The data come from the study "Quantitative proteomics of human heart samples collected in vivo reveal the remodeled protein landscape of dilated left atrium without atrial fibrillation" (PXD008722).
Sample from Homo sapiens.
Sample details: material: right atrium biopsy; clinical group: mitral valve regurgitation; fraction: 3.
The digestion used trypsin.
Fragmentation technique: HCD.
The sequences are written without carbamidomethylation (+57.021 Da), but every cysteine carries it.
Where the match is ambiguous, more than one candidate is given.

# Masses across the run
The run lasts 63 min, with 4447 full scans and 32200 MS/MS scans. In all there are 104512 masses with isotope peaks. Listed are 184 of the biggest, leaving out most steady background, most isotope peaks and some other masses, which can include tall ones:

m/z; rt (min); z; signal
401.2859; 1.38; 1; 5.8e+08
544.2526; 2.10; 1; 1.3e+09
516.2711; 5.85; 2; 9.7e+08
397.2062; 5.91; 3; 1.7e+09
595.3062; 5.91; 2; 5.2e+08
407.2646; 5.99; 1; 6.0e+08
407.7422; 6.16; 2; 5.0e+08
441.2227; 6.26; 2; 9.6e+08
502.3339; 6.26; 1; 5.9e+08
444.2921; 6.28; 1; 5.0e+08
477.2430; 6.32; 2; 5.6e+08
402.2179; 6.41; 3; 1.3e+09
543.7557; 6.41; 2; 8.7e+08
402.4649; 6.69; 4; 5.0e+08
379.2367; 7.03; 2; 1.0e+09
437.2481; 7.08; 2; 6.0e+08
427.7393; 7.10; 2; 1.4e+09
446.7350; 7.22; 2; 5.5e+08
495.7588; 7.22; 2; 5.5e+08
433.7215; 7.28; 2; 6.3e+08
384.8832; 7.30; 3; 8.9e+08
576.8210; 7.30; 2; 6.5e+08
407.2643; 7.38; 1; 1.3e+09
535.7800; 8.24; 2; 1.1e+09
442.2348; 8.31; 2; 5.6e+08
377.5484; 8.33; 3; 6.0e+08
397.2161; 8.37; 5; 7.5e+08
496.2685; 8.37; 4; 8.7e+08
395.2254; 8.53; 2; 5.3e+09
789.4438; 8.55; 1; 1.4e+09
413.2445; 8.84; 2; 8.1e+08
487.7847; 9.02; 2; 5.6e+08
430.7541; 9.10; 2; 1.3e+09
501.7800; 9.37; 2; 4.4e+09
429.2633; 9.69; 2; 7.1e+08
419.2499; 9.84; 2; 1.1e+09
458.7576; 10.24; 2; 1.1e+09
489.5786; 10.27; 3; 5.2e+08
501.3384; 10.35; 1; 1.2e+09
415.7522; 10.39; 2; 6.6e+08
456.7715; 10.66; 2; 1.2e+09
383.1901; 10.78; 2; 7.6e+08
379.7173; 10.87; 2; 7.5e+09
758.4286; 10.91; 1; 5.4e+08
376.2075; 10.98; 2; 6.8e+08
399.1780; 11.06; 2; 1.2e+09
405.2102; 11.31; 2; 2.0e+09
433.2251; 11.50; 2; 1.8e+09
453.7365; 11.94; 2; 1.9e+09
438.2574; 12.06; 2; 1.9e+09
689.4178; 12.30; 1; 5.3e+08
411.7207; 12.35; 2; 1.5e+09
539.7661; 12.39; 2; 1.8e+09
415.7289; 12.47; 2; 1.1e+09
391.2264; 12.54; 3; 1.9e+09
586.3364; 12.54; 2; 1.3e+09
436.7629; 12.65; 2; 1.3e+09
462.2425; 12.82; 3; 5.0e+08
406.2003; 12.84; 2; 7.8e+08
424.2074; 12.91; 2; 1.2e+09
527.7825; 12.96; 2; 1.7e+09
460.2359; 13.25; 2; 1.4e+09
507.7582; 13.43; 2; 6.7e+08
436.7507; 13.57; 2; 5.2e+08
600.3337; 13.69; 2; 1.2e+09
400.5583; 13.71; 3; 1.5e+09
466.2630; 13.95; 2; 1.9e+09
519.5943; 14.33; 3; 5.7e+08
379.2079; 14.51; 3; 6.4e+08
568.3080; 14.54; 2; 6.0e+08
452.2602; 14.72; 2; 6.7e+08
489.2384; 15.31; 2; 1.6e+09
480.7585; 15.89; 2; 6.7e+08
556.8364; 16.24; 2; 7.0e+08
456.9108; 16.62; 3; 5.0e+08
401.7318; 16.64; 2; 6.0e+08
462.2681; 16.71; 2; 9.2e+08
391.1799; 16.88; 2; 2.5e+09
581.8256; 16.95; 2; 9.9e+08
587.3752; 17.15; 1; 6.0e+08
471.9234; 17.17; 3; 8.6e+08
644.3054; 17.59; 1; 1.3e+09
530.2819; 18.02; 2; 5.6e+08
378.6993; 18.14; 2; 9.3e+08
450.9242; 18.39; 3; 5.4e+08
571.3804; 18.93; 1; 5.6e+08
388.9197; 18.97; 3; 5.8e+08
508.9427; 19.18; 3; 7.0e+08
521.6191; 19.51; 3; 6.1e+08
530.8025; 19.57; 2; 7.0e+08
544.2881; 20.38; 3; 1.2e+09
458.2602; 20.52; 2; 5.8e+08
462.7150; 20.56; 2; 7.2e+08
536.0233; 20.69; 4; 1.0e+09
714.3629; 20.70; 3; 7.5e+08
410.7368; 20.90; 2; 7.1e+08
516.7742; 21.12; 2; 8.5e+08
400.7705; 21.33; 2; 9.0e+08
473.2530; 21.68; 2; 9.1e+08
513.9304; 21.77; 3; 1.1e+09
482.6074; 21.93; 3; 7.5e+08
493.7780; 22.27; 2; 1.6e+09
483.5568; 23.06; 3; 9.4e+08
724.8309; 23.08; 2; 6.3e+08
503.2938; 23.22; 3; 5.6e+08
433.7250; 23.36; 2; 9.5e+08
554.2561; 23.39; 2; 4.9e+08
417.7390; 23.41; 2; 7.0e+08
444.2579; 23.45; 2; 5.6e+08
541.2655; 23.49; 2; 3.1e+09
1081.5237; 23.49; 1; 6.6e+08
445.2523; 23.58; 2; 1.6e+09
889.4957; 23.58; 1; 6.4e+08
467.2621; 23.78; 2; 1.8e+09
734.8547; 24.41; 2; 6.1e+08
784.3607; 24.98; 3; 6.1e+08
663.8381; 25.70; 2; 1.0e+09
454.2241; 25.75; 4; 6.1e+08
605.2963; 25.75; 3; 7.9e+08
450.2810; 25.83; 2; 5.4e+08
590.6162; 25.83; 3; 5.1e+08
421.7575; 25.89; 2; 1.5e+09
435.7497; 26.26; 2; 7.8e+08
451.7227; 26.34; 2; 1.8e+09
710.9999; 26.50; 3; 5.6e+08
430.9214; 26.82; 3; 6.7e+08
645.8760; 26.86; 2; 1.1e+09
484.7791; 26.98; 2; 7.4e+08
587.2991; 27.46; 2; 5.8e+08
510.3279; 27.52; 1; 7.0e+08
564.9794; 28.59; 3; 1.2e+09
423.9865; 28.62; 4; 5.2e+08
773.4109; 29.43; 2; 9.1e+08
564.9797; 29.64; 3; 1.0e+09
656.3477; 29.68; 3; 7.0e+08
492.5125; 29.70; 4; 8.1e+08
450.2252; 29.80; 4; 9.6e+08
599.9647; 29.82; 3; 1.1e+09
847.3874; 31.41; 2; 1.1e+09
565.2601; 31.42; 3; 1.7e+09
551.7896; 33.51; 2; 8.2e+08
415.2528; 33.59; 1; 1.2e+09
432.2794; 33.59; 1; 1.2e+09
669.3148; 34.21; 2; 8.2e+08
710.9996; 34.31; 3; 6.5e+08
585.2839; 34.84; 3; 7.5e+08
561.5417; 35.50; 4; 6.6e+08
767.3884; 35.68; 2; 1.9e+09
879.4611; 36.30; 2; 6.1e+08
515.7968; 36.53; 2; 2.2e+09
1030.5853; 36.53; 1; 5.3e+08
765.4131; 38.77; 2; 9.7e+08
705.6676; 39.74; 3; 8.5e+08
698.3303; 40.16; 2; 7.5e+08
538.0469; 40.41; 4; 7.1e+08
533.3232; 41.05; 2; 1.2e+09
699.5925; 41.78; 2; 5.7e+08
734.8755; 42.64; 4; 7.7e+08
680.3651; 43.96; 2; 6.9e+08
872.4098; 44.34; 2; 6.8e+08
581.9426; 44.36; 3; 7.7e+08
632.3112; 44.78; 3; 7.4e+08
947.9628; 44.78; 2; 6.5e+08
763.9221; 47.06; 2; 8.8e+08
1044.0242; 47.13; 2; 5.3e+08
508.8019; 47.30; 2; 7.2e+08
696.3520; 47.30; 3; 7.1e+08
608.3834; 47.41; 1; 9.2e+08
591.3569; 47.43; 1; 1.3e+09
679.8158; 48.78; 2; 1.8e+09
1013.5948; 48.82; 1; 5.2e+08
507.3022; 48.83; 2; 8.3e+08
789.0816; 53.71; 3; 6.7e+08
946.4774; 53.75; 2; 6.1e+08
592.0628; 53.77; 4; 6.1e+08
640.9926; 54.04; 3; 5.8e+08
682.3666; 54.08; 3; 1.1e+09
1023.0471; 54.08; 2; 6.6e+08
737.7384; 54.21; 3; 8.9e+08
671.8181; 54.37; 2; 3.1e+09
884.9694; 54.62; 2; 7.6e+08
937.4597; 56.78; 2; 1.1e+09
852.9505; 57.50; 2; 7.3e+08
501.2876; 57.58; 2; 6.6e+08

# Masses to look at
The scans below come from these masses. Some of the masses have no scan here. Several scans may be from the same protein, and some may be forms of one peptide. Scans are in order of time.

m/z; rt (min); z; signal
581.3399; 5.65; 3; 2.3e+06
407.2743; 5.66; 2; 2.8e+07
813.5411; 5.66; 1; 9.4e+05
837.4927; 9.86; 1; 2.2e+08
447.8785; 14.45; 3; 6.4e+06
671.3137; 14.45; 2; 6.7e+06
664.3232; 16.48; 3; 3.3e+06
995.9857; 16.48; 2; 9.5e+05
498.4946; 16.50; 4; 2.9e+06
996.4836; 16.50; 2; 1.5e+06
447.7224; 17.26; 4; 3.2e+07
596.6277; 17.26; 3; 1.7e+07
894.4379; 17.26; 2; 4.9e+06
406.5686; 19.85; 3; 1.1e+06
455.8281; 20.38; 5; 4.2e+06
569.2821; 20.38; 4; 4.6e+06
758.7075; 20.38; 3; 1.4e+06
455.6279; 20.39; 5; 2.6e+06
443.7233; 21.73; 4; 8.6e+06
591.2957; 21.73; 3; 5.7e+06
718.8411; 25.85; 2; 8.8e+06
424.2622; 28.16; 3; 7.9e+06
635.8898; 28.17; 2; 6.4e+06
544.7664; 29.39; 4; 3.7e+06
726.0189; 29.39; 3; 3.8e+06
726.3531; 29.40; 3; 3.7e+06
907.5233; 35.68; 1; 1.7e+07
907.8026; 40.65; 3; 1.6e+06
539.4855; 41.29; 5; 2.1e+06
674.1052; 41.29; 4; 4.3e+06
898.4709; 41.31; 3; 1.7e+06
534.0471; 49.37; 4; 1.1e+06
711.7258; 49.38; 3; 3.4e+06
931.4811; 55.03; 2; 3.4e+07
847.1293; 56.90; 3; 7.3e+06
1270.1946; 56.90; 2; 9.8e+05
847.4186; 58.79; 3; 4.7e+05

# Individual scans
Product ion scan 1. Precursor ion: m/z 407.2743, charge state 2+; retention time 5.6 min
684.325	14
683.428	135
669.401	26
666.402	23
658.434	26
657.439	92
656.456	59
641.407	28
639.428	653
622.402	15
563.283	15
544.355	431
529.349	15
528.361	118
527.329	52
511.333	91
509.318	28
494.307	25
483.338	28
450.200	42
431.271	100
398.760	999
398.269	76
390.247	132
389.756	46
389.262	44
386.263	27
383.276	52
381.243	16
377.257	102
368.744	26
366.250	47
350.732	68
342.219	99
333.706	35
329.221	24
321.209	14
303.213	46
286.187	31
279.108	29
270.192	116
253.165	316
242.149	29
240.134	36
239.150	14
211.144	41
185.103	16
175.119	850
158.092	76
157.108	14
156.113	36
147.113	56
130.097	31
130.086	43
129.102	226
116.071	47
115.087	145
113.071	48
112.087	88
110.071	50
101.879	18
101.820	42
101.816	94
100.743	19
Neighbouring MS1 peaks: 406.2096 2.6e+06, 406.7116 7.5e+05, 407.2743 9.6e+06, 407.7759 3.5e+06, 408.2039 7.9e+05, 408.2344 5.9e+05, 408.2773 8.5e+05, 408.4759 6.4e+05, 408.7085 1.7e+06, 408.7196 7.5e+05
Matched peaks:
y(1)	175.119
y(2)	303.213
y(4)	431.271
y(5)	544.355
y(6)++	350.732
b(2)	270.192
b(3)	383.276
b(5)	511.333
b(6)	639.428
y(1)-H2O	157.108
y(1)-NH3	158.092
y(2)-NH3	286.187
y(5)-NH3	527.329
y(6)-NH3	683.428
y(6)-NH3++	342.219
b(2)-NH3	253.165
b(3)-NH3	366.250
b(5)-NH3	494.307
b(6)-NH3	622.402
a(5)	483.338
parent-H2O++	398.269
parent-NH3++	398.760
int LGA	242.149
imm(R-NH3)	112.087
Putative peptide: LRLGAKR
Chance of being right: 0.98
From: Histone acetyltransferase KAT6B (KAT6B, Q8WYB5)

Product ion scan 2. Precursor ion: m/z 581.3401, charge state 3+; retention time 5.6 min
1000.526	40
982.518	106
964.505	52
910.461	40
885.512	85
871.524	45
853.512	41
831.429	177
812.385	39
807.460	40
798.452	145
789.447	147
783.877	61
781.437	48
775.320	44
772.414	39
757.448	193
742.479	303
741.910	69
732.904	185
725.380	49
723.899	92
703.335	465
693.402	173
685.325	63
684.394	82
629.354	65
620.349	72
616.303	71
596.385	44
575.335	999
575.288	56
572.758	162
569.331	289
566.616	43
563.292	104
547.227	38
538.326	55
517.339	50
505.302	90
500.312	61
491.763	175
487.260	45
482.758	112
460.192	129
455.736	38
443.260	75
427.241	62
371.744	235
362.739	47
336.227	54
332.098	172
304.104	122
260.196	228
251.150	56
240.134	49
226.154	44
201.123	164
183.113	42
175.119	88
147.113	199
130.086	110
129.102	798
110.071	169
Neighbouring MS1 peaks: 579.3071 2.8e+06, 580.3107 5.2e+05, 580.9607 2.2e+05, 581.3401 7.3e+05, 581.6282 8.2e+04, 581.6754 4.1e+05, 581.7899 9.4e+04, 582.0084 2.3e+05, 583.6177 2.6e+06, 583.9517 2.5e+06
Matched peaks: no ion series assigned
Putative peptide: unidentified

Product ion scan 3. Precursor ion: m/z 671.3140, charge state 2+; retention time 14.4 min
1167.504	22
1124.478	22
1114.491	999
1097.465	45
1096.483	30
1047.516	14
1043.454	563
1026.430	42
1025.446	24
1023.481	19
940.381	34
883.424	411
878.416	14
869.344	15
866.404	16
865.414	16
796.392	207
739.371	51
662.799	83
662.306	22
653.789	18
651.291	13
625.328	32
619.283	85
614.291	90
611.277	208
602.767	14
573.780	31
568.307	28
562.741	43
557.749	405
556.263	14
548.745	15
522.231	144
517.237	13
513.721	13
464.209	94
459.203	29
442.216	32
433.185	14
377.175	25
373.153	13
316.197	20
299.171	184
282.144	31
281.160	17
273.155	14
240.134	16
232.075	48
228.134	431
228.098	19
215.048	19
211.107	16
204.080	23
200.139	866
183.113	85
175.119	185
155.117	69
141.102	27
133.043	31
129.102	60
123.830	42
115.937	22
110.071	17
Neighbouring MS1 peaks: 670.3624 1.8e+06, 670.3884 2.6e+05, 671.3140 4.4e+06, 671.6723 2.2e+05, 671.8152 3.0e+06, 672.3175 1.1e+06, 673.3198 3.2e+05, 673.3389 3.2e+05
Matched peaks:
y(1)	175.119
y(3)	377.175
y(4)	464.209
y(5)	611.277
y(6)	739.371
y(7)	796.392
y(8)	883.424
y(8)++	442.216
y(9)	1043.454
y(9)++	522.231
y(10)	1114.491
y(10)++	557.749
y(11)++	614.291
b(2)	228.134
b(3)	299.171
b(4)	459.203
b(8)	878.416
b(11)	1167.504
y(8)-H2O	865.414
y(8)-NH3	866.404
y(9)-H2O	1025.446
y(9)-NH3	1026.430
y(9)-NH3++	513.721
y(10)-H2O	1096.483
y(10)-NH3	1097.465
y(10)-H2O++	548.745
b(2)-NH3	211.107
b(3)-H2O	281.160
b(3)-NH3	282.144
a(2)	200.139
parent-H2O++	662.306
parent-NH3++	662.799
int AC-CO	204.080
int AC	232.075
int SGK	273.155
int CSGK	433.185
imm(C(cam))	133.043
Putative peptide: NIACSGKFSSDR
Chance of being right: 0.99
From: Glycogen phosphorylase, brain form (PYGB, P11216)

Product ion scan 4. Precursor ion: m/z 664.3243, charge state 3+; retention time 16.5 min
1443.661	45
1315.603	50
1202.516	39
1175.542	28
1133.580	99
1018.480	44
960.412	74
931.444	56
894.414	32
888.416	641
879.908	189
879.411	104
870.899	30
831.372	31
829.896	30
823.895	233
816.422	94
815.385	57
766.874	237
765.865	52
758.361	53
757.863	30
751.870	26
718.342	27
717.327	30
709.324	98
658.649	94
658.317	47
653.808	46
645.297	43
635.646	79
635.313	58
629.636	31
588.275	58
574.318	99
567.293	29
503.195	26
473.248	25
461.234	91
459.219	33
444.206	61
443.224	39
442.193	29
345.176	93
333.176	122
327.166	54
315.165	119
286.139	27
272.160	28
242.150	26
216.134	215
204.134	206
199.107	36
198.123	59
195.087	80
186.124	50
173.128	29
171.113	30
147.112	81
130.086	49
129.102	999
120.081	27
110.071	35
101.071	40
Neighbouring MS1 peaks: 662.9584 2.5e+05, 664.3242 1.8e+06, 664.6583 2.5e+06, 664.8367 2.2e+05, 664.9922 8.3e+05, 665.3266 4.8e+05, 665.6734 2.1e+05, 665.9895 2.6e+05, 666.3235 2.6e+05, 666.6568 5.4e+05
Matched peaks:
y(1)	147.112
y(2)	204.134
y(3)	333.176
y(4)	461.234
y(5)	574.318
y(7)	816.422
y(8)	931.444
y(9)	1018.480
y(12)++	718.342
y(13)++	766.874
y(14)++	823.895
y(15)++	888.416
y(16)+++	635.313
b(2)	216.134
b(3)	345.176
b(4)	459.219
b(10)	1175.542
b(10)++	588.275
b(11)++	645.297
b(12)++	709.324
b(13)++	765.865
b(14)++	829.896
b(15)++	894.414
y(1)-H2O	129.102
y(1)-NH3	130.086
y(2)-H2O	186.124
y(3)-H2O	315.165
y(4)-H2O	443.224
y(4)-NH3	444.206
y(13)-H2O++	757.863
y(13)-NH3++	758.361
y(14)-NH3++	815.385
y(15)-H2O++	879.411
y(15)-NH3++	879.908
b(2)-H2O	198.123
b(2)-NH3	199.107
b(3)-H2O	327.166
b(4)-NH3	442.193
parent-H2O+++	658.317
parent-NH3+++	658.649
int QL	242.150
int PRNFSD	717.327
imm(Q)	101.071
imm(F)	120.081
y(16)+++ iso1	635.646
Putative peptide: SKENPRNFSDNQLQEGK
Chance of being right: 0.99
From: Transgelin-2 (TAGLN2, P37802)

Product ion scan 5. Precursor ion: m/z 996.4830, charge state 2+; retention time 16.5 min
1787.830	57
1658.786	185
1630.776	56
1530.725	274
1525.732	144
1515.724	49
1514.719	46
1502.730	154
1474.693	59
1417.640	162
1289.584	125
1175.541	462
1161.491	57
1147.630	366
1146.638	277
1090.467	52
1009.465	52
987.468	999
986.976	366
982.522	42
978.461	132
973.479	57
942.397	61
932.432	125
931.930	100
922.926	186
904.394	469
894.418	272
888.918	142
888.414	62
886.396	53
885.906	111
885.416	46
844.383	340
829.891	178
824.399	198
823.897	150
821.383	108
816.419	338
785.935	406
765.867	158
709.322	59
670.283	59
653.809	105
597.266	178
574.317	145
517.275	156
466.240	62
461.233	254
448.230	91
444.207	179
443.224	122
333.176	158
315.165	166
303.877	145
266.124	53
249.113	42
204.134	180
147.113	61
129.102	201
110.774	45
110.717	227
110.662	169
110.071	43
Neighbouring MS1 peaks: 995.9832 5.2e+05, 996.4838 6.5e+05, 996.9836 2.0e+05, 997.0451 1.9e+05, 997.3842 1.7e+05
Matched peaks:
y(1)	147.113
y(2)	204.134
y(3)	333.176
y(4)	461.233
y(5)	574.317
y(7)	816.419
y(14)++	823.897
y(15)++	888.414
b(8)	973.479
b(10)	1175.541
b(11)	1289.584
b(12)	1417.640
b(12)++	709.322
b(13)	1530.725
b(13)++	765.867
b(14)	1658.786
b(14)++	829.891
b(15)	1787.830
b(15)++	894.418
b(16)++	922.926
y(1)-H2O	129.102
y(3)-H2O	315.165
y(4)-H2O	443.224
y(4)-NH3	444.207
y(13)-H2O	1514.719
y(13)-NH3	1515.724
b(14)-NH3++	821.383
b(15)-H2O++	885.416
b(15)-NH3++	885.906
a(13)	1502.730
parent-H2O++	986.976
parent-NH3++	987.468
y(14)++ iso1	824.399
y(15)++ iso1	888.918
Putative peptide: SKENPRNFSDNQLQEGK via the M+1 peak
Chance of being right: 0.95
Not ruled out: KSENPRNFSDNQLQEGK via the M+1 peak (confidence 0.05)
The peaks leave doubt about the order of one residue pair.
From: Transgelin-2 (TAGLN2, P37802)

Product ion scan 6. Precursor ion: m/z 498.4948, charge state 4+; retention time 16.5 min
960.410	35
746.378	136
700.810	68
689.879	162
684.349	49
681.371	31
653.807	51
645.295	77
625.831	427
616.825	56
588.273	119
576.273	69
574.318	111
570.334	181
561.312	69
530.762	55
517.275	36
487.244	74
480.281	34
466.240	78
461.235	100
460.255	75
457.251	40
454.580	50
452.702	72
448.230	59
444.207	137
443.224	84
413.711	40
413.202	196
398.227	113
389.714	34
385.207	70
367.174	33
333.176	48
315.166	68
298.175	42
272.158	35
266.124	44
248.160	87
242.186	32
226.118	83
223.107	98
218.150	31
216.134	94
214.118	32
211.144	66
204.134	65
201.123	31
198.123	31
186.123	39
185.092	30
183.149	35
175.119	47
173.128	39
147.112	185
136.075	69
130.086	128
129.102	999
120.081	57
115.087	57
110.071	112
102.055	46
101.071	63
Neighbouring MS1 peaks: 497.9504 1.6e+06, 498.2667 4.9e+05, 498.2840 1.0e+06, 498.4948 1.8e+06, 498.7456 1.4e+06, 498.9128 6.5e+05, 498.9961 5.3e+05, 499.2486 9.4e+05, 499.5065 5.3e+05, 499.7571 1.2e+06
The same neutral mass as scan 4, at another charge and at about the same time. Shared peaks include scan 4's b(2), b(10)++, b(11)++, y(1), y(2), y(3), y(4) and y(5).
Matched peaks:
y(1)	147.112
y(2)	204.134
y(3)	333.176
y(4)	461.235
y(5)	574.318
b(2)	216.134
b(7)++	413.711
b(8)++	487.244
b(9)++	530.762
b(10)++	588.273
b(11)++	645.295
y(1)-H2O	129.102
y(1)-NH3	130.086
y(2)-H2O	186.123
y(3)-H2O	315.166
y(4)-H2O	443.224
y(4)-NH3	444.207
b(2)-H2O	198.123
b(12)-NH3++	700.810
imm(Q)	101.071
imm(E)	102.055
imm(F)	120.081
Putative peptide: SKENPRNFSDNQLQEGK
Chance of being right: 0.99
From: Transgelin-2 (TAGLN2, P37802)

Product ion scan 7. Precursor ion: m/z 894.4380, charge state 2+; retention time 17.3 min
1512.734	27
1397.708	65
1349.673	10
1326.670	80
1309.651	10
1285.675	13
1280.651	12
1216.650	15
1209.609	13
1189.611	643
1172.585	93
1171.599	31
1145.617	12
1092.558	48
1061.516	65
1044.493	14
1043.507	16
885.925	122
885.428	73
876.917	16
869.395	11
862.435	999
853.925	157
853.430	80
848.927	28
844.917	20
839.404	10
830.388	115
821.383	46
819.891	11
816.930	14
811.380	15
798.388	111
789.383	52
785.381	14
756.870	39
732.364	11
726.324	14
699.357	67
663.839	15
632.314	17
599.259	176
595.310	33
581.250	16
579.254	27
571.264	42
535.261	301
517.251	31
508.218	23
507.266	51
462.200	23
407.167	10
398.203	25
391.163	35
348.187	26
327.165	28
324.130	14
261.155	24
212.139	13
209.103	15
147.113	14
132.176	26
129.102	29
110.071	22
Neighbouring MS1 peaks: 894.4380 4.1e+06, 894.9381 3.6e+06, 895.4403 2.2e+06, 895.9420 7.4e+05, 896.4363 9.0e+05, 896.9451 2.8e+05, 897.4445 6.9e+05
Matched peaks:
y(1)	147.113
y(2)	261.155
y(3)	348.187
y(4)	508.218
y(5)	579.254
y(6)	726.324
y(7)	839.404
y(9)	1092.558
y(10)	1189.611
y(10)++	595.310
y(11)	1326.670
y(11)++	663.839
y(12)	1397.708
y(12)++	699.357
y(13)	1512.734
y(13)++	756.870
y(14)++	830.388
b(3)	391.163
b(4)	462.200
b(5)	599.259
b(10)	1209.609
b(11)	1280.651
b(14)++	821.383
y(1)-H2O	129.102
y(10)-H2O	1171.599
y(10)-NH3	1172.585
y(11)-NH3	1309.651
y(14)-CH4SO++	798.388
b(2)-CH4SO	212.139
b(3)-CH4SO	327.165
b(4)-CH4SO	398.203
b(5)-CH4SO	535.261
b(5)-H2O	581.250
b(10)-CH4SO	1145.617
b(11)-CH4SO	1216.650
b(11)-NH3++	632.314
a(5)	571.264
parent-CH4SO++	862.435
parent-H2O++	885.428
parent-NH3++	885.925
int AH	209.103
int DAH	324.130
imm(H)	110.071
Putative peptide: KM(ox)DAHPPRLFACSNK
Chance of being right: 0.99
From: Gelsolin (GSN, P06396)

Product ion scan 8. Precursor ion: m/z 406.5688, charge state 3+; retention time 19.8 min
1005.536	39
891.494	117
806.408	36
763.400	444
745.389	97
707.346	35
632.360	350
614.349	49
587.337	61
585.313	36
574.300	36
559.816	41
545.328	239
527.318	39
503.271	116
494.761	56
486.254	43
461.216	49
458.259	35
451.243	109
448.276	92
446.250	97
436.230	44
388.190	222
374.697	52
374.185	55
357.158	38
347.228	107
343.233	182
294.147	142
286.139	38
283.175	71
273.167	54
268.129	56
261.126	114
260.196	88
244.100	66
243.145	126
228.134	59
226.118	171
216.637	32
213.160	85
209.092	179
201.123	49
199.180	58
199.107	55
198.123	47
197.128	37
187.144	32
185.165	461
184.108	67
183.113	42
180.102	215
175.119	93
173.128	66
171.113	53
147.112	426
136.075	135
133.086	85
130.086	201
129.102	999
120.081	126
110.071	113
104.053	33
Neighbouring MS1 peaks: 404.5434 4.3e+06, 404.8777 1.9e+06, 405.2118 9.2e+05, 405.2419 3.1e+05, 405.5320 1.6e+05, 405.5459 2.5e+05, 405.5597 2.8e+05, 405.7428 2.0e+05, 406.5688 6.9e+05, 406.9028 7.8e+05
Matched peaks:
y(1)	147.112
y(2)	260.196
y(3)	347.228
y(4)	448.276
y(5)	545.328
y(5)++	273.167
y(6)	632.360
y(7)	763.400
y(8)	891.494
y(8)++	446.250
y(9)	1005.536
y(9)++	503.271
y(10)++	559.816
b(2)	213.160
y(1)-H2O	129.102
y(1)-NH3	130.086
y(5)-H2O	527.318
y(6)-H2O	614.349
y(7)-H2O	745.389
y(9)-NH3++	494.761
a(2)	185.165
int PT-CO	171.113
int SL-CO	173.128
int SL-H2O	183.113
int PT	199.107
int SL	201.123
int IN	228.134
int NK	243.145
int SPT-H2O	268.129
int SPT	286.139
int NKM	374.185
int NKMS	461.216
imm(M)	104.053
Putative peptide: VINKMSPTSLK
Chance of being right: 0.99
From: 3-hydroxyisobutyryl-CoA hydrolase, mitochondrial (HIBCH, Q6NVY1)

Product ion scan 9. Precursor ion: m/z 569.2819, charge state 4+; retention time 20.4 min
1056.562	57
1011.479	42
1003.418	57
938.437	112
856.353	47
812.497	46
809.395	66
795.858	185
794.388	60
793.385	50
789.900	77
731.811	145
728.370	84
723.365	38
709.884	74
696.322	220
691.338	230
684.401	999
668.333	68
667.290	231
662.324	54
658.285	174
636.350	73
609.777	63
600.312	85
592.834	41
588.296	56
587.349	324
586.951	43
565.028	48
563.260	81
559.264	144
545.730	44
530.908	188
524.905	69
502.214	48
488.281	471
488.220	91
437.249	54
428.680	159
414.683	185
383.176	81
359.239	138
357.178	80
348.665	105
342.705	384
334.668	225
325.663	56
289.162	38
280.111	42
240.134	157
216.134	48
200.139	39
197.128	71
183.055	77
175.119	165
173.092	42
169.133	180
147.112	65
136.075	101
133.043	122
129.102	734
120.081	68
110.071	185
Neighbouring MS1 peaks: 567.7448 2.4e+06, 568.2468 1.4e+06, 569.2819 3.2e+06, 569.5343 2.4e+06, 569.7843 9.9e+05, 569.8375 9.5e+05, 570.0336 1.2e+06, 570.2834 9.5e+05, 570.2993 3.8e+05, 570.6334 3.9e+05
Matched peaks:
y(1)	175.119
y(3)	359.239
y(4)	488.281
y(5)	587.349
y(6)	684.401
y(6)++	342.705
y(7)	812.497
y(9)	1056.562
y(10)++	592.834
y(11)++	636.350
y(12)++	709.884
y(13)++	789.900
y(15)++	938.437
b(4)	559.264
b(5)	696.322
b(5)++	348.665
b(6)	856.353
b(6)++	428.680
b(7)	1003.418
b(7)++	502.214
b(8)++	545.730
b(9)++	609.777
b(10)++	667.290
b(11)++	731.811
b(12)++	795.858
b(12)+++	530.908
b(13)+++	563.260
b(10)-H2O++	658.285
parent-NH3++++	565.028
int PV-CO	169.133
int PV	197.128
int SK	216.134
imm(H)	110.071
imm(F)	120.081
imm(C(cam))	133.043
Putative peptide: ERICHCFSKDEKPVEAIR
Chance of being right: 0.99
From: DnaJ homolog subfamily C member 3 (DNAJC3, Q13217)

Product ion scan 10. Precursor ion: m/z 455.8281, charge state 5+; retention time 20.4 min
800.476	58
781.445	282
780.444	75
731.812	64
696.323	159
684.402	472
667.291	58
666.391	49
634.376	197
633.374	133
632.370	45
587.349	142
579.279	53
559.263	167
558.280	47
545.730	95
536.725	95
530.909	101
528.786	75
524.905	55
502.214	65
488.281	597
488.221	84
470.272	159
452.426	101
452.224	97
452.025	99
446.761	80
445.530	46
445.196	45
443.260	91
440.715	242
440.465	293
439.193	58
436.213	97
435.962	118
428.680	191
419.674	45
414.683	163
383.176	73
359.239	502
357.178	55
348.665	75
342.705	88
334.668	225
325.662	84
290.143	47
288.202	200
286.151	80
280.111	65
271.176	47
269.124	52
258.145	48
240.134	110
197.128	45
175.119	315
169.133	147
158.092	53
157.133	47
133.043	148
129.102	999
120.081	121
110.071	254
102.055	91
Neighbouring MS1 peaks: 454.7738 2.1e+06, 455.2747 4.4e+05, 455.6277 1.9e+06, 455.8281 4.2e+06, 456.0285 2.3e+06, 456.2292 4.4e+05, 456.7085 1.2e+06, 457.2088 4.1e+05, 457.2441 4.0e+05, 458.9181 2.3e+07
Matched peaks:
y(1)	175.119
y(2)	288.202
y(3)	359.239
y(4)	488.281
y(5)	587.349
y(6)	684.402
y(6)++	342.705
y(9)++	528.786
b(2)	286.151
b(4)	559.263
b(5)	696.323
b(5)++	348.665
b(6)++	428.680
b(7)++	502.214
b(8)++	545.730
b(10)++	667.291
b(10)+++	445.196
b(11)++	731.812
b(12)+++	530.909
y(1)-NH3	158.092
y(2)-NH3	271.176
y(4)-H2O	470.272
y(6)-H2O	666.391
b(2)-NH3	269.124
b(6)-H2O++	419.674
b(8)-H2O++	536.725
a(1)	102.055
parent-H2O^5	452.025
parent-NH3^5	452.224
int PV-CO	169.133
int PV	197.128
int EK-H2O	240.134
int EK	258.145
imm(H)	110.071
imm(F)	120.081
imm(C(cam))	133.043
b(10)+++ iso1	445.530
parent-NH3^5 iso1	452.426
Putative peptide: ERICHCFSKDEKPVEAIR via the M+1 peak
Chance of being right: 0.99
From: DnaJ homolog subfamily C member 3 (DNAJC3, Q13217)

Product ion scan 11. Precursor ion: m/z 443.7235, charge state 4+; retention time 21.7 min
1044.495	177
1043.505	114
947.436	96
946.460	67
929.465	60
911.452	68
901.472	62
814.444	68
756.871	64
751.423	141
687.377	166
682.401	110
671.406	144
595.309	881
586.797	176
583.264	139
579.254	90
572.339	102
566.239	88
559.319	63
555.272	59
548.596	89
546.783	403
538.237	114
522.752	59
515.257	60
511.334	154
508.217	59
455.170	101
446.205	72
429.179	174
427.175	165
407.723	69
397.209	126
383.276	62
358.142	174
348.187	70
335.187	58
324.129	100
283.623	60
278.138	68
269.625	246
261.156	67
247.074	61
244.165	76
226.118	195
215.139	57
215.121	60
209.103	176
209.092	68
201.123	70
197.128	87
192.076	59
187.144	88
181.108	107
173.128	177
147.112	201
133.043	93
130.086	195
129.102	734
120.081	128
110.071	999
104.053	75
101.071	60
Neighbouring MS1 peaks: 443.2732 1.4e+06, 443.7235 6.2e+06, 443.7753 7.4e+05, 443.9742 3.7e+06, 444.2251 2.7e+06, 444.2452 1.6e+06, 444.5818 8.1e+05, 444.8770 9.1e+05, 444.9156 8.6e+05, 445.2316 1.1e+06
Against scan 7, this peptide measures about 16.00 Da lighter. Shared peaks include scan 7's y(1), y(2), y(3), y(4), y(5), y(10)++ and y(13)++. Moved by the same mass: that scan's b(4) to 446.205, b(5) to 583.264.
Matched peaks:
y(1)	147.112
y(2)	261.156
y(3)	348.187
y(4)	508.217
y(5)	579.254
y(9)++	546.783
y(10)++	595.309
y(10)+++	397.209
y(13)++	756.871
y(14)+++	548.596
b(4)	446.205
b(5)	583.264
y(1)-H2O	129.102
y(1)-NH3	130.086
y(10)-NH3++	586.797
b(3)-NH3	358.142
b(4)-NH3	429.179
b(5)-NH3	566.239
b(5)-NH3++	283.623
a(5)	555.272
int AH-CO	181.108
int AH	209.103
int MD	247.074
int DAH	324.129
int MDAH	455.170
int PPRLFA	682.401
imm(M)	104.053
imm(H)	110.071
imm(F)	120.081
imm(C(cam))	133.043
Putative peptide: KMDAHPPRLFACSNK
Chance of being right: 0.99
From: Gelsolin (GSN, P06396)

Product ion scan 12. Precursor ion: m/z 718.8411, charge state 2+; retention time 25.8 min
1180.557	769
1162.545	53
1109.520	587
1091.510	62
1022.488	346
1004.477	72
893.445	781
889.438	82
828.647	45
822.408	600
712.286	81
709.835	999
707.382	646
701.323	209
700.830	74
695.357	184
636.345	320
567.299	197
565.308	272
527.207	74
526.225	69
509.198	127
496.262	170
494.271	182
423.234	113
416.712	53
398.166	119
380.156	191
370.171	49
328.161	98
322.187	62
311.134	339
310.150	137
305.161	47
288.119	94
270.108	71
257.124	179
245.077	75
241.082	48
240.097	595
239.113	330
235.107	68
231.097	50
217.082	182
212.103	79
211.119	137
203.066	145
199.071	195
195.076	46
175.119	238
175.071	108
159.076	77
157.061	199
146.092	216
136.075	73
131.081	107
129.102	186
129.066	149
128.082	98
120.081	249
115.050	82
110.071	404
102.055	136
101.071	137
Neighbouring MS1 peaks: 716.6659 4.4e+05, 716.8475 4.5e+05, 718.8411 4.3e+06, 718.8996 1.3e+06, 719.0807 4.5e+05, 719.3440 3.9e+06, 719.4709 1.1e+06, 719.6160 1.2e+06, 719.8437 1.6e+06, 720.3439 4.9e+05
Matched peaks:
y(1)	175.119
y(2)	322.187
y(3)	423.234
y(4)	494.271
y(5)	565.308
y(6)	636.345
y(7)	707.382
y(8)	822.408
y(9)	893.445
y(10)	1022.488
y(11)	1109.520
y(12)	1180.557
b(2)	257.124
b(3)	328.161
y(2)-NH3	305.161
y(10)-H2O	1004.477
y(11)-H2O	1091.510
y(12)-H2O	1162.545
b(2)-H2O	239.113
b(2)-NH3	240.097
b(3)-H2O	310.150
b(3)-NH3	311.134
b(4)-NH3	398.166
b(5)-H2O	526.225
b(5)-NH3	527.207
b(7)-H2O	712.286
a(1)	101.071
parent-H2O++	709.835
int AS-CO	131.081
int AS	159.076
int SE-H2O	199.071
int SE	217.082
int ASE-H2O	270.108
int ASE	288.119
imm(E)	102.055
imm(F)	120.081
Putative peptide: QQASEADAAAATFR
Chance of being right: 0.99
From: Galactose-1-phosphate uridylyltransferase (GALT, P07902)

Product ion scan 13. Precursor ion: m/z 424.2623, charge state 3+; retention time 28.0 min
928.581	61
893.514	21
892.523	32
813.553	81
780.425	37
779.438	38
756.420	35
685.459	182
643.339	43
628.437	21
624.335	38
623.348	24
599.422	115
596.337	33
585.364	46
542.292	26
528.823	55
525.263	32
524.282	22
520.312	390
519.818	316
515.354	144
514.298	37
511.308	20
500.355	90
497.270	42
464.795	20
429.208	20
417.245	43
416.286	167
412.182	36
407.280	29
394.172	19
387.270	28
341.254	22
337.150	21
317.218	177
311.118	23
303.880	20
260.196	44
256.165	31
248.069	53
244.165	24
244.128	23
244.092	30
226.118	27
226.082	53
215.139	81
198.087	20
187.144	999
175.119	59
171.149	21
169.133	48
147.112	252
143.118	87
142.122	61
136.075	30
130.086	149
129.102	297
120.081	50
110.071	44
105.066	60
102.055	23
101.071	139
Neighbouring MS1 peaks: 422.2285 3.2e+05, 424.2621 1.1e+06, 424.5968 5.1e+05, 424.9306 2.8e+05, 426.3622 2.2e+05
Matched peaks:
y(1)	147.112
y(2)	260.196
y(3)	317.218
y(4)	416.286
y(5)	515.354
y(6)	628.437
y(7)	685.459
y(8)	813.553
y(8)++	407.280
y(9)	928.581
y(9)++	464.795
y(10)++	528.823
y(11)++	585.364
b(2)	215.139
b(6)	643.339
b(7)	756.420
y(1)-H2O	129.102
y(1)-NH3	130.086
y(10)-H2O++	519.818
y(10)-NH3++	520.312
a(2)	187.144
int QD	244.092
int DK	244.128
int VVG	256.165
int QDKG	429.208
imm(Q)	101.071
Putative peptide: TIQDKGIVVGIK
Chance of being right: 0.99
From: Fructose-bisphosphate aldolase C (ALDOC, P09972)

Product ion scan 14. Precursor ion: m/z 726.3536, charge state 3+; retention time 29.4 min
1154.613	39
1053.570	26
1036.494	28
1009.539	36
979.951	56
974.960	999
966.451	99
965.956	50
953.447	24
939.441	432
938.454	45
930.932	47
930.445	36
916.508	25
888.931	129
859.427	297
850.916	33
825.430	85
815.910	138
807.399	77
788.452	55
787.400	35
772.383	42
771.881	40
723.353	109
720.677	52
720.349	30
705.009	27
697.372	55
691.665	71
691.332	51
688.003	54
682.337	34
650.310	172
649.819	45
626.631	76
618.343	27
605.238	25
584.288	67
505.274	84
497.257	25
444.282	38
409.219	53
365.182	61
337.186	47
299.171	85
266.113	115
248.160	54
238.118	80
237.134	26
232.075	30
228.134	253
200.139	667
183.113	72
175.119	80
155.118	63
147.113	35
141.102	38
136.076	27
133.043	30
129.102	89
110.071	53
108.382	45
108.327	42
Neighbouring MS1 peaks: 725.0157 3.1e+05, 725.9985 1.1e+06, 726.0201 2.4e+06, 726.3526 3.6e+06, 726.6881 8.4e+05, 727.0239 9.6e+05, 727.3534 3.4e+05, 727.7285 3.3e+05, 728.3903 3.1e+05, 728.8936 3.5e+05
Matched peaks:
y(1)	175.119
y(3)	409.219
y(8)	1009.539
y(8)++	505.274
y(11)++	649.819
y(12)++	723.353
y(13)++	787.400
y(14)++	815.910
y(15)++	859.427
y(16)++	939.441
y(16)+++	626.631
y(17)++	974.960
y(17)+++	650.310
y(18)+++	688.003
b(2)	228.134
b(3)	299.171
b(17)++	965.956
y(14)-NH3++	807.399
y(15)-NH3++	850.916
y(16)-H2O++	930.445
y(16)-NH3++	930.932
y(17)-NH3++	966.451
a(2)	200.139
parent-NH3+++	720.349
int AC	232.075
imm(C(cam))	133.043
imm(Y)	136.076
parent-NH3+++ iso1	720.677
Putative peptide: NIACSGKFSSDRTITEYAR via the M+1 peak
Chance of being right: 0.99
From: Glycogen phosphorylase, brain form (PYGB, P11216)

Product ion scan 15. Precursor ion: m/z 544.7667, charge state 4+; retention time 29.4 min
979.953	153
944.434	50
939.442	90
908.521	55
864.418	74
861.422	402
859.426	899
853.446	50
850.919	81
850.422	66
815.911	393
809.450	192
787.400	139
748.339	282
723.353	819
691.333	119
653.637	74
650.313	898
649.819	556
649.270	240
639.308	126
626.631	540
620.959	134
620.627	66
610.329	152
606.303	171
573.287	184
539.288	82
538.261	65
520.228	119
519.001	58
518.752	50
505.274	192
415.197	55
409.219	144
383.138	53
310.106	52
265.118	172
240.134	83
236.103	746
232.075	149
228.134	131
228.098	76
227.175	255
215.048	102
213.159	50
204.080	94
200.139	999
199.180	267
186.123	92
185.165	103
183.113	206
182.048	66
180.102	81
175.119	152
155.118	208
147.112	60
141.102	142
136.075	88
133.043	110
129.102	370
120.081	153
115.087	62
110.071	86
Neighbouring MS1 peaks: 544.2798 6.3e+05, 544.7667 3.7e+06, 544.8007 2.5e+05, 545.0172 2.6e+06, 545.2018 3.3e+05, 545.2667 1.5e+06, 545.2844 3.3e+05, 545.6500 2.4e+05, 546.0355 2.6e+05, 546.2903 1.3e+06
Compared with scan 3, this peptide measures about 834.42 Da heavier. Recurring here: scan 3's b(2) and y(1). Moved by the same mass, divided by the ion's charge: scan 3's y(8)++ to 859.426 (y(15)++ here), y(9)++ to 939.442 (y(16)++ here).
Matched peaks:
y(1)	175.119
y(3)	409.219
y(4)	538.261
y(5)	639.308
y(7)	853.446
y(8)++	505.274
y(10)++	606.303
y(11)++	649.819
y(12)++	723.353
y(13)++	787.400
y(14)++	815.911
y(15)++	859.426
y(15)+++	573.287
y(16)++	939.442
y(16)+++	626.631
y(17)+++	650.313
b(2)	228.134
y(15)-H2O++	850.422
y(15)-NH3++	850.919
a(2)	200.139
int GK	186.123
int AC-CO	204.080
int AC	232.075
imm(F)	120.081
imm(C(cam))	133.043
imm(Y)	136.075
Putative peptide: NIACSGKFSSDRTITEYAR
Chance of being right: 0.99
From: Glycogen phosphorylase, brain form (PYGB, P11216)

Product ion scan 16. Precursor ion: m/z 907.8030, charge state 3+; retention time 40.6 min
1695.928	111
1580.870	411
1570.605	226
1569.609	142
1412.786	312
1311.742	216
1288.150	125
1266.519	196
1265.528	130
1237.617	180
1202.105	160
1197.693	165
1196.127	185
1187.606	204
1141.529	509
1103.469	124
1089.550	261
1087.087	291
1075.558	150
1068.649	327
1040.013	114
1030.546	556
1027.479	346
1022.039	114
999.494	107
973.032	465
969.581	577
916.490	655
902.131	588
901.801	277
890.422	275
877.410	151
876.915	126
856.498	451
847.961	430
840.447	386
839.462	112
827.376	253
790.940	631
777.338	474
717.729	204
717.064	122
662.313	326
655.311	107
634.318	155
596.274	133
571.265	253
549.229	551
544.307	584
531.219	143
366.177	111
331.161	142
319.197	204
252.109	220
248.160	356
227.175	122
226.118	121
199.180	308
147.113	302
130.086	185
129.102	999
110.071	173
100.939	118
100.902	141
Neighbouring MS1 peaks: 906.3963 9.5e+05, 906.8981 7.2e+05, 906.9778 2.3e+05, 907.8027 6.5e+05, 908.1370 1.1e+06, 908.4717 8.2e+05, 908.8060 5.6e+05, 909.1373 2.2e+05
Matched peaks:
y(1)	147.113
y(2)	248.160
y(3)	319.197
y(5)	544.307
y(8)	856.498
y(9)	969.581
y(10)	1068.649
y(11)	1197.693
y(12)	1311.742
y(13)	1412.786
y(15)	1580.870
y(15)++	790.940
y(16)++	847.961
y(17)++	916.490
y(18)++	973.032
y(19)++	1030.546
y(20)++	1087.087
y(21)++	1196.127
y(22)+++	840.447
b(3)	331.161
b(4)	549.229
b(5)	662.313
b(6)	777.338
b(7)	890.422
b(8)	1027.479
b(9)	1141.529
b(9)++	571.265
b(11)++	655.311
b(14)++	827.376
b(15)++	876.915
b(18)++	1040.013
b(19)++	1089.550
b(21)++	1202.105
b(22)++	1237.617
b(23)++	1288.150
y(1)-H2O	129.102
y(1)-NH3	130.086
y(19)-NH3++	1022.039
y(21)-NH3++	1187.606
b(4)-H2O	531.219
a(5)	634.318
parent-H2O+++	901.801
parent-NH3+++	902.131
int PQ	226.118
int HN	252.109
int DIH	366.177
imm(H)	110.071
b(15)++ iso1	877.410
Putative peptide: SDKW(diox)IDIHNPATNEVIGRVPQATK
Chance of being right: 0.90
From: Methylmalonate-semialdehyde/malonate-semialdehyde dehydrogenase [acylating], mitochondrial (ALDH6A1, Q02252)

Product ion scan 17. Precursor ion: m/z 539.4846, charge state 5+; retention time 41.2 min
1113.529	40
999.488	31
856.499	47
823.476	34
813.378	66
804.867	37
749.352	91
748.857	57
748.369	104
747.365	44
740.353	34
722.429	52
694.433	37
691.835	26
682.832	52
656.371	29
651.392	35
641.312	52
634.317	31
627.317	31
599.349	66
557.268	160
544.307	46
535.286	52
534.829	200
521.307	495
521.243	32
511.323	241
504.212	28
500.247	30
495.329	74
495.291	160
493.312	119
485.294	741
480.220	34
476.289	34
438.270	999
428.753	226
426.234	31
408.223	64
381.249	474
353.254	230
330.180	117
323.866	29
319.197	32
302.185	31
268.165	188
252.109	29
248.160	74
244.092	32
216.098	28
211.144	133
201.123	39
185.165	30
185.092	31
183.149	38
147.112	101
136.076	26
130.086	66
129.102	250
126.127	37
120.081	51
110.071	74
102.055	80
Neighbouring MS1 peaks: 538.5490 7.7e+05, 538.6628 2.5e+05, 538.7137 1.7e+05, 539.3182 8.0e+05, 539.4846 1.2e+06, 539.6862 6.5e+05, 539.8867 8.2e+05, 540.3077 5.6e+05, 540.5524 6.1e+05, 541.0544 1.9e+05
Against scan 16, this peptide measures about 28.00 Da lighter. Recurring here: scan 16's y(1), y(2), y(3), y(5) and y(8). Moved by the same mass, divided by the ion's charge: that scan's b(5) to 634.317, b(6) to 749.352, b(8) to 999.488, b(9) to 1113.529, b(9)++ to 557.268.
Matched peaks:
y(1)	147.112
y(2)	248.160
y(3)	319.197
y(5)	544.307
y(8)	856.499
y(8)++	428.753
y(9)++	485.294
y(9)+++	323.866
y(10)++	534.829
y(11)++	599.349
y(12)++	656.371
b(5)	634.317
b(6)	749.352
b(8)	999.488
b(8)++	500.247
b(9)	1113.529
b(9)++	557.268
b(11)++	641.312
b(12)++	691.835
b(13)++	748.857
b(14)++	813.378
y(1)-H2O	129.102
y(1)-NH3	130.086
y(9)-H2O++	476.289
b(4)-NH3	504.212
b(12)-H2O++	682.832
b(14)-NH3++	804.867
int DIHN	480.220
imm(E)	102.055
imm(H)	110.071
Putative peptide: SDKW(kyn)IDIHNPATNEVIGRVPQATK
Chance of being right: 0.85
Not ruled out: other (confidence 0.15)
From: Methylmalonate-semialdehyde/malonate-semialdehyde dehydrogenase [acylating], mitochondrial (ALDH6A1, Q02252)

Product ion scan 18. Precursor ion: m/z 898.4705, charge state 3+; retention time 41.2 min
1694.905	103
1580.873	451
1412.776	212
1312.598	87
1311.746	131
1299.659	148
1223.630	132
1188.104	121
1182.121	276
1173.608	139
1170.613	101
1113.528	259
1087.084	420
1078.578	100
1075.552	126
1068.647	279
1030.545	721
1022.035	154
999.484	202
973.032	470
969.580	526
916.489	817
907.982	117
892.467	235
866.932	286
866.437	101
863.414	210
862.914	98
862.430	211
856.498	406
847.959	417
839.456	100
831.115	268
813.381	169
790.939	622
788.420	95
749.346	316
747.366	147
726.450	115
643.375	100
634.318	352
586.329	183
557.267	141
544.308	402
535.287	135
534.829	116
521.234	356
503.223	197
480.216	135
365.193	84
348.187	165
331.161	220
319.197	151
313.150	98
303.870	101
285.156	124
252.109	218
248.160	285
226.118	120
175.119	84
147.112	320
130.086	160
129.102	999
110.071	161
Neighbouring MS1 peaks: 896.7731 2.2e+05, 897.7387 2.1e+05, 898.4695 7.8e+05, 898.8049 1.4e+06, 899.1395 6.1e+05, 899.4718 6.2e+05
The same neutral mass as scan 17, in a different charge state and at about the same time. Recurring here: that scan's b(9)++, b(14)++, y(1), y(2), y(3), y(5), y(8) and y(10)++.
Matched peaks:
y(1)	147.112
y(2)	248.160
y(3)	319.197
y(5)	544.308
y(6)	643.375
y(8)	856.498
y(9)	969.580
y(10)	1068.647
y(10)++	534.829
y(12)	1311.746
y(13)	1412.776
y(15)	1580.873
y(15)++	790.939
y(16)	1694.905
y(16)++	847.959
y(17)++	916.489
y(18)++	973.032
y(19)++	1030.545
y(20)++	1087.084
y(21)++	1182.121
y(21)+++	788.420
y(22)+++	831.115
b(3)	331.161
b(4)	521.234
b(5)	634.318
b(6)	749.346
b(7)	862.430
b(8)	999.484
b(9)	1113.528
b(9)++	557.267
b(14)++	813.381
b(15)++	862.914
b(19)++	1075.552
b(21)++	1188.104
b(22)++	1223.630
y(1)-H2O	129.102
y(1)-NH3	130.086
y(16)-NH3++	839.456
y(17)-NH3++	907.982
y(19)-NH3++	1022.035
y(20)-NH3++	1078.578
y(21)-NH3++	1173.608
b(3)-H2O	313.150
b(4)-H2O	503.223
parent-H2O+++	892.467
int PQ	226.118
int HN	252.109
int IHN	365.193
int DIHN	480.216
imm(H)	110.071
Putative peptide: SDKW(kyn)IDIHNPATNEVIGRVPQATK
Chance of being right: 0.90
From: Methylmalonate-semialdehyde/malonate-semialdehyde dehydrogenase [acylating], mitochondrial (ALDH6A1, Q02252)

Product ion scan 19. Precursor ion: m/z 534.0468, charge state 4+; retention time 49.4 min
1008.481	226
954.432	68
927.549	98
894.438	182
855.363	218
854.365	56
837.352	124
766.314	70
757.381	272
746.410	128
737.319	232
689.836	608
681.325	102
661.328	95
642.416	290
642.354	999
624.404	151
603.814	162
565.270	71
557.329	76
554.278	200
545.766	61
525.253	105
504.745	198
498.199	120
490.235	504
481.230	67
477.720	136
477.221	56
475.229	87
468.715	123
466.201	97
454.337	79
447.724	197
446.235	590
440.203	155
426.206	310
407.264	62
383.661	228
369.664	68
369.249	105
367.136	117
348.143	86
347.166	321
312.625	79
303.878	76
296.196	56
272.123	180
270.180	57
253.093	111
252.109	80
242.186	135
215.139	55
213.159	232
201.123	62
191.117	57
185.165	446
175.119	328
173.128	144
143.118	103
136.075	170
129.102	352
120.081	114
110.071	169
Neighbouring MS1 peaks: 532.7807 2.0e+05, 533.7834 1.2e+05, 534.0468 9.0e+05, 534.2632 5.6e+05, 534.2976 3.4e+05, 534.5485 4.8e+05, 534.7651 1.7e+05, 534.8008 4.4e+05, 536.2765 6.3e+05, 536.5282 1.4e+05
Matched peaks:
y(1)	175.119
y(3)	347.166
y(4)	446.235
y(6)	642.354
y(7)	757.381
y(8)	894.438
y(8)++	447.724
y(9)	1008.481
y(9)++	504.745
y(10)++	554.278
y(11)++	603.814
y(12)++	661.328
y(13)++	689.836
b(2)	242.186
b(4)	454.337
b(6)	642.416
b(9)	927.549
b(14)++	746.410
y(10)-NH3++	545.766
y(13)-NH3++	681.325
b(6)-H2O	624.404
b(7)-H2O++	369.249
int VT-CO	173.128
int LV-CO	185.165
int VT	201.123
int LV	213.159
int NH	252.109
int HD	253.093
int GDV	272.123
int PVV	296.196
int NHD	367.136
int VNHD	466.201
imm(H)	110.071
Putative peptide: IKLVTSIGDVVNHDPVVGDR
Chance of being right: 0.99
From: Glycogen phosphorylase, brain form (PYGB, P11216)

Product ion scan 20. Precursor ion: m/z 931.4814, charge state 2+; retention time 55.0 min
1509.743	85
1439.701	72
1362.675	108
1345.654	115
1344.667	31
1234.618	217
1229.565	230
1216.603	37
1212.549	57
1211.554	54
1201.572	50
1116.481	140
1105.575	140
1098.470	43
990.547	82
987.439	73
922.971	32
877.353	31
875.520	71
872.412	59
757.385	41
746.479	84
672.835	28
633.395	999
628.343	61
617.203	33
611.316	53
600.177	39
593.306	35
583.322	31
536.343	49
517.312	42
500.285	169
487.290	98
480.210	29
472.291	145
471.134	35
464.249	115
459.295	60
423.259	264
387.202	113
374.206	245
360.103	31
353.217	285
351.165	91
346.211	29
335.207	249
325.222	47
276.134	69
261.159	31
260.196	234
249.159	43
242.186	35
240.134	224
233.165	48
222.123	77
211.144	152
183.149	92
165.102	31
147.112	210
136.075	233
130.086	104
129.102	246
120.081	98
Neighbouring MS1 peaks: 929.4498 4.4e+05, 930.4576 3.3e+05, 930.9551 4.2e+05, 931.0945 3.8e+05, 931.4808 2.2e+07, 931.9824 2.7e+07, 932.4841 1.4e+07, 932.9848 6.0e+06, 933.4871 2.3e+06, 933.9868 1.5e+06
Matched peaks:
y(1)	147.112
y(2)	260.196
y(3)	423.259
y(4)	536.343
y(5)	633.395
y(6)	746.479
y(7)	875.520
y(8)	990.547
y(9)	1105.575
y(10)	1234.618
y(11)	1362.675
y(12)	1509.743
b(2)	240.134
b(3)	353.217
b(4)	500.285
b(5)	628.343
b(6)	757.385
b(7)	872.412
b(8)	987.439
b(9)	1116.481
b(10)	1229.565
b(12)	1439.701
y(1)-H2O	129.102
y(1)-NH3	130.086
y(2)-H2O	242.186
y(10)-H2O	1216.603
y(11)-H2O	1344.667
y(11)-NH3	1345.654
y(11)-H2O++	672.835
b(2)-H2O	222.123
b(3)-H2O	335.207
b(5)-NH3	611.316
b(9)-H2O	1098.470
b(10)-H2O	1211.554
b(10)-NH3	1212.549
a(3)	325.222
a(4)	472.291
a(10)	1201.572
parent-NH3++	922.971
int IP-CO	183.149
int IP	211.144
int LF-CO	233.165
int LF	261.159
int FQ	276.134
int EDD	360.103
int PLY	374.206
int IPLY	487.290
int KLFQ	517.312
imm(F)	120.081
imm(Y)	136.075
Putative peptide: (pyro)-QKLFQEDDEIPLYLK
Chance of being right: 0.99
From: Cytochrome c oxidase subunit 7A2, mitochondrial (COX7A2, P14406)

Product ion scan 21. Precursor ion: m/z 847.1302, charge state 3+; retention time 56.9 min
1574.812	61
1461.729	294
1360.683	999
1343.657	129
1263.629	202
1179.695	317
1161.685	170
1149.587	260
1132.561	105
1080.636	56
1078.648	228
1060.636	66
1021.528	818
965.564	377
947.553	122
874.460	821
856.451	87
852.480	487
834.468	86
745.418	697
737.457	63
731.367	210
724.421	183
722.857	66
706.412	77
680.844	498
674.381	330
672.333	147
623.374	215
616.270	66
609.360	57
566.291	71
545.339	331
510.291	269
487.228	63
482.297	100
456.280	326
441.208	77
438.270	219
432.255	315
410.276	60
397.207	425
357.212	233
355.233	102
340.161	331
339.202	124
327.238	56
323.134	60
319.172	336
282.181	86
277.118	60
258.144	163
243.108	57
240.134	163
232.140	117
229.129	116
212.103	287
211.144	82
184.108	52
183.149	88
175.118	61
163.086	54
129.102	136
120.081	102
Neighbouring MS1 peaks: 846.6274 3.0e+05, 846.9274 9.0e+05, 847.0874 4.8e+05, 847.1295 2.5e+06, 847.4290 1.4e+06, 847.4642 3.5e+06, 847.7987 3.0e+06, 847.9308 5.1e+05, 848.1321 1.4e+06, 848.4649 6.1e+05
Matched peaks:
y(1)	175.118
y(2)	232.140
y(3)	319.172
y(4)	432.255
y(5)	545.339
y(6)	674.381
y(7)	745.418
y(8)	874.460
y(9)	1021.528
y(10)	1149.587
y(11)	1263.629
y(12)	1360.683
y(12)++	680.844
y(13)	1461.729
y(13)++	731.367
y(14)	1574.812
b(2)	258.144
b(3)	357.212
b(4)	456.280
b(7)	737.457
b(8)	852.480
b(9)	965.564
b(10)	1078.648
b(11)	1179.695
y(8)-H2O	856.451
y(10)-NH3	1132.561
y(10)-H2O++	566.291
y(12)-NH3	1343.657
y(12)-NH3++	672.333
y(13)-NH3++	722.857
b(2)-H2O	240.134
b(3)-H2O	339.202
b(4)-H2O	438.270
b(8)-H2O	834.468
b(9)-H2O	947.553
b(10)-H2O	1060.636
b(11)-H2O	1161.685
int PL-CO	183.149
int PN-CO	184.108
int PL	211.144
int PN	212.103
int NQ	243.108
int FE	277.118
int PLA	282.181
int KVV	327.238
int PNQ	340.161
int PLAD	397.207
int TPNQ	441.208
int PNQF	487.228
int PLADI	510.291
int PNQFE	616.270
int PLADII	623.374
imm(F)	120.081
Putative peptide: EKVVPLADIITPNQFEAELLSGR
Chance of being right: 0.99
From: Pyridoxal kinase (PDXK, O00764)

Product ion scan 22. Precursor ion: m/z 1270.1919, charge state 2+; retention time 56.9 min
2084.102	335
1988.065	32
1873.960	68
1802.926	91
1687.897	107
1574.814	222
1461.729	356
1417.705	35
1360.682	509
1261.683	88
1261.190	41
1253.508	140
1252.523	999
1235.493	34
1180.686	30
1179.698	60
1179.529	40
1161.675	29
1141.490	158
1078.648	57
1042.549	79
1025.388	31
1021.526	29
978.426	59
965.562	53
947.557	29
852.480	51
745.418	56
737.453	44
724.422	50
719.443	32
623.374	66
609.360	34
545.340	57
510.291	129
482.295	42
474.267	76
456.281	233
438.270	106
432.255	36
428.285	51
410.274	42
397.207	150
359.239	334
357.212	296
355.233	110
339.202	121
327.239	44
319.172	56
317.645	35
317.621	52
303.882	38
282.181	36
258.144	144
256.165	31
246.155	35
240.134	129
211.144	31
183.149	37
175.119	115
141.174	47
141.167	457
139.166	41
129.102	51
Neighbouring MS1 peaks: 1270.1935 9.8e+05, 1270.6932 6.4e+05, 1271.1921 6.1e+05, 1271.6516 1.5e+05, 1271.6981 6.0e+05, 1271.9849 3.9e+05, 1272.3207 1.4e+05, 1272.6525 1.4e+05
The same neutral mass as scan 21, at another charge and at about the same time. Shared peaks include that scan's y(3), y(4), y(5), y(7), y(9), y(12), y(13) and y(14).
Matched peaks:
y(1)	175.119
y(3)	319.172
y(4)	432.255
y(5)	545.340
y(7)	745.418
y(9)	1021.526
y(12)	1360.682
y(13)	1461.729
y(14)	1574.814
y(15)	1687.897
y(16)	1802.926
y(17)	1873.960
y(19)	2084.102
y(19)++	1042.549
b(2)	258.144
b(3)	357.212
b(4)	456.281
b(7)	737.453
b(8)	852.480
b(9)	965.562
b(10)	1078.648
b(11)	1179.698
b(2)-H2O	240.134
b(3)-H2O	339.202
b(4)-H2O	438.270
b(7)-H2O	719.443
b(9)-H2O	947.557
b(11)-H2O	1161.675
a(4)	428.285
parent-H2O++	1261.190
parent-NH3++	1261.683
int PL-CO	183.149
int PL	211.144
int PLA	282.181
int KVV	327.239
int PLAD	397.207
int PLADI	510.291
int PLADII	623.374
Putative peptide: EKVVPLADIITPNQFEAELLSGR
Chance of being right: 0.99
From: Pyridoxal kinase (PDXK, O00764)

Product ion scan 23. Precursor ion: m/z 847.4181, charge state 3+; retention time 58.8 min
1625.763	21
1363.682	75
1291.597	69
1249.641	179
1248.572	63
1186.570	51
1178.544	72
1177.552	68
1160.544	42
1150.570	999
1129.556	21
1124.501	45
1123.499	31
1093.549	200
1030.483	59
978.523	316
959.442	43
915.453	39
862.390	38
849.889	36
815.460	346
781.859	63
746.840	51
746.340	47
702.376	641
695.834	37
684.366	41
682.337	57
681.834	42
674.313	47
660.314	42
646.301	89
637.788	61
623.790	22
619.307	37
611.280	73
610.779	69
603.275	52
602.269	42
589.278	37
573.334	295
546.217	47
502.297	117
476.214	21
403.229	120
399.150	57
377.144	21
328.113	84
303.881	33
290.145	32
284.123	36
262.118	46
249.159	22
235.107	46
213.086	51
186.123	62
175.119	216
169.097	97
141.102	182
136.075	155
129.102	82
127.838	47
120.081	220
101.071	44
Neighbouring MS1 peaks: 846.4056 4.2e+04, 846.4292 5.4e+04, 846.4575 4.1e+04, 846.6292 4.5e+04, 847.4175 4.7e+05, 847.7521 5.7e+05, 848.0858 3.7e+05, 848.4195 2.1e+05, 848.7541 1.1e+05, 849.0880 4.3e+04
Matched peaks:
y(1)	175.119
y(2)	290.145
y(3)	403.229
y(4)	502.297
y(5)	573.334
y(6)	702.376
y(7)	815.460
y(8)	978.523
y(9)	1093.549
y(10)	1150.570
y(11)	1249.641
y(12)	1363.682
y(14)	1625.763
y(20)++	1186.570
b(2)	169.097
b(3)	284.123
b(4)	399.150
b(5)	546.217
b(6)	674.313
b(8)	915.453
b(9)	1030.483
b(10)	1177.552
b(10)++	589.278
b(11)	1291.597
b(11)++	646.301
b(12)++	695.834
b(14)++	781.859
y(6)-H2O	684.366
b(11)-NH3++	637.788
a(2)	141.102
int PN(deam)	213.086
int FN	262.118
int PN(deam)D	328.113
int DFN	377.144
int DFNV	476.214
int PN(deam)DFK	603.275
imm(Q)	101.071
imm(F)	120.081
imm(Y)	136.075
Putative peptide: APN(deam)DFKLQDFNVGDYIEAVLDR
Chance of being right: 0.98
From: Glycogen phosphorylase, brain form (PYGB, P11216)

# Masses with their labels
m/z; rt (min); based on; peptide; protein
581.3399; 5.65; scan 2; not assigned; -
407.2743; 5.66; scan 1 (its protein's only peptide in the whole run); LRLGAKR; KAT6B (rests on one peptide)
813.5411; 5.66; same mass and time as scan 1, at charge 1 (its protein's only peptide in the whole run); LRLGAKR; KAT6B (rests on one peptide)
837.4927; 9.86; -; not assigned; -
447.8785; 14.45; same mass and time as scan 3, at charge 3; NIACSGKFSSDR; PYGB
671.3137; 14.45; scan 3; NIACSGKFSSDR; PYGB
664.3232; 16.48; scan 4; SKENPRNFSDNQLQEGK; TAGLN2
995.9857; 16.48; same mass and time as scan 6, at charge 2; SKENPRNFSDNQLQEGK; TAGLN2
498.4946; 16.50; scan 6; SKENPRNFSDNQLQEGK; TAGLN2
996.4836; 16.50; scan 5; SKENPRNFSDNQLQEGK via the M+1 peak; TAGLN2
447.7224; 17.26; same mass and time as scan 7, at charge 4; KM(ox)DAHPPRLFACSNK; GSN
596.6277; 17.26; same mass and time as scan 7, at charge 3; KM(ox)DAHPPRLFACSNK; GSN
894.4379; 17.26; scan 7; KM(ox)DAHPPRLFACSNK; GSN
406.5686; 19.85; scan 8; VINKMSPTSLK; HIBCH
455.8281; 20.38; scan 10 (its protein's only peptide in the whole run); ERICHCFSKDEKPVEAIR via the M+1 peak; DNAJC3 (rests on one peptide)
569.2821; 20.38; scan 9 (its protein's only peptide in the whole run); ERICHCFSKDEKPVEAIR; DNAJC3 (rests on one peptide)
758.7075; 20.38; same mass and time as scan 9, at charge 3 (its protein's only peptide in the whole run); ERICHCFSKDEKPVEAIR; DNAJC3 (rests on one peptide)
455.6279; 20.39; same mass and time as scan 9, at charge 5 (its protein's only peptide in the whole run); ERICHCFSKDEKPVEAIR; DNAJC3 (rests on one peptide)
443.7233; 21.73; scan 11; KMDAHPPRLFACSNK; GSN
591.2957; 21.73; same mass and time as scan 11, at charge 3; KMDAHPPRLFACSNK; GSN
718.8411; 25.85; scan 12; QQASEADAAAATFR; GALT
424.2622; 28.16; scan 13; TIQDKGIVVGIK; ALDOC
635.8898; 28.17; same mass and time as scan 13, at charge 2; TIQDKGIVVGIK; ALDOC
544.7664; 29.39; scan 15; NIACSGKFSSDRTITEYAR; PYGB
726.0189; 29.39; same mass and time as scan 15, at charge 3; NIACSGKFSSDRTITEYAR; PYGB
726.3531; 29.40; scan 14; NIACSGKFSSDRTITEYAR via the M+1 peak; PYGB
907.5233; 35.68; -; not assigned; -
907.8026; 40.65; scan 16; SDKW(diox)IDIHNPATNEVIGRVPQATK; ALDH6A1
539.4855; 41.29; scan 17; SDKW(kyn)IDIHNPATNEVIGRVPQATK; ALDH6A1
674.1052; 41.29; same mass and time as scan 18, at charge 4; SDKW(kyn)IDIHNPATNEVIGRVPQATK; ALDH6A1
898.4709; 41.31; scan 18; SDKW(kyn)IDIHNPATNEVIGRVPQATK; ALDH6A1
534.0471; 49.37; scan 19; IKLVTSIGDVVNHDPVVGDR; PYGB
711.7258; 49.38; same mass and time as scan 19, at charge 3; IKLVTSIGDVVNHDPVVGDR; PYGB
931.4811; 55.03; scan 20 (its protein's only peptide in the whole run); (pyro)-QKLFQEDDEIPLYLK; COX7A2 (rests on one peptide)
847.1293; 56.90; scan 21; EKVVPLADIITPNQFEAELLSGR; PDXK
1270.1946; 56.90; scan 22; EKVVPLADIITPNQFEAELLSGR; PDXK
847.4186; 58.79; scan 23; APN(deam)DFKLQDFNVGDYIEAVLDR; PYGB

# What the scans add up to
- Scans 3, 14, 15, 19 and 23: 4 peptides of Glycogen phosphorylase, brain form (PYGB, P11216). These scans cover residues 249-270, 621-640 and 805-823 of its 843 residues.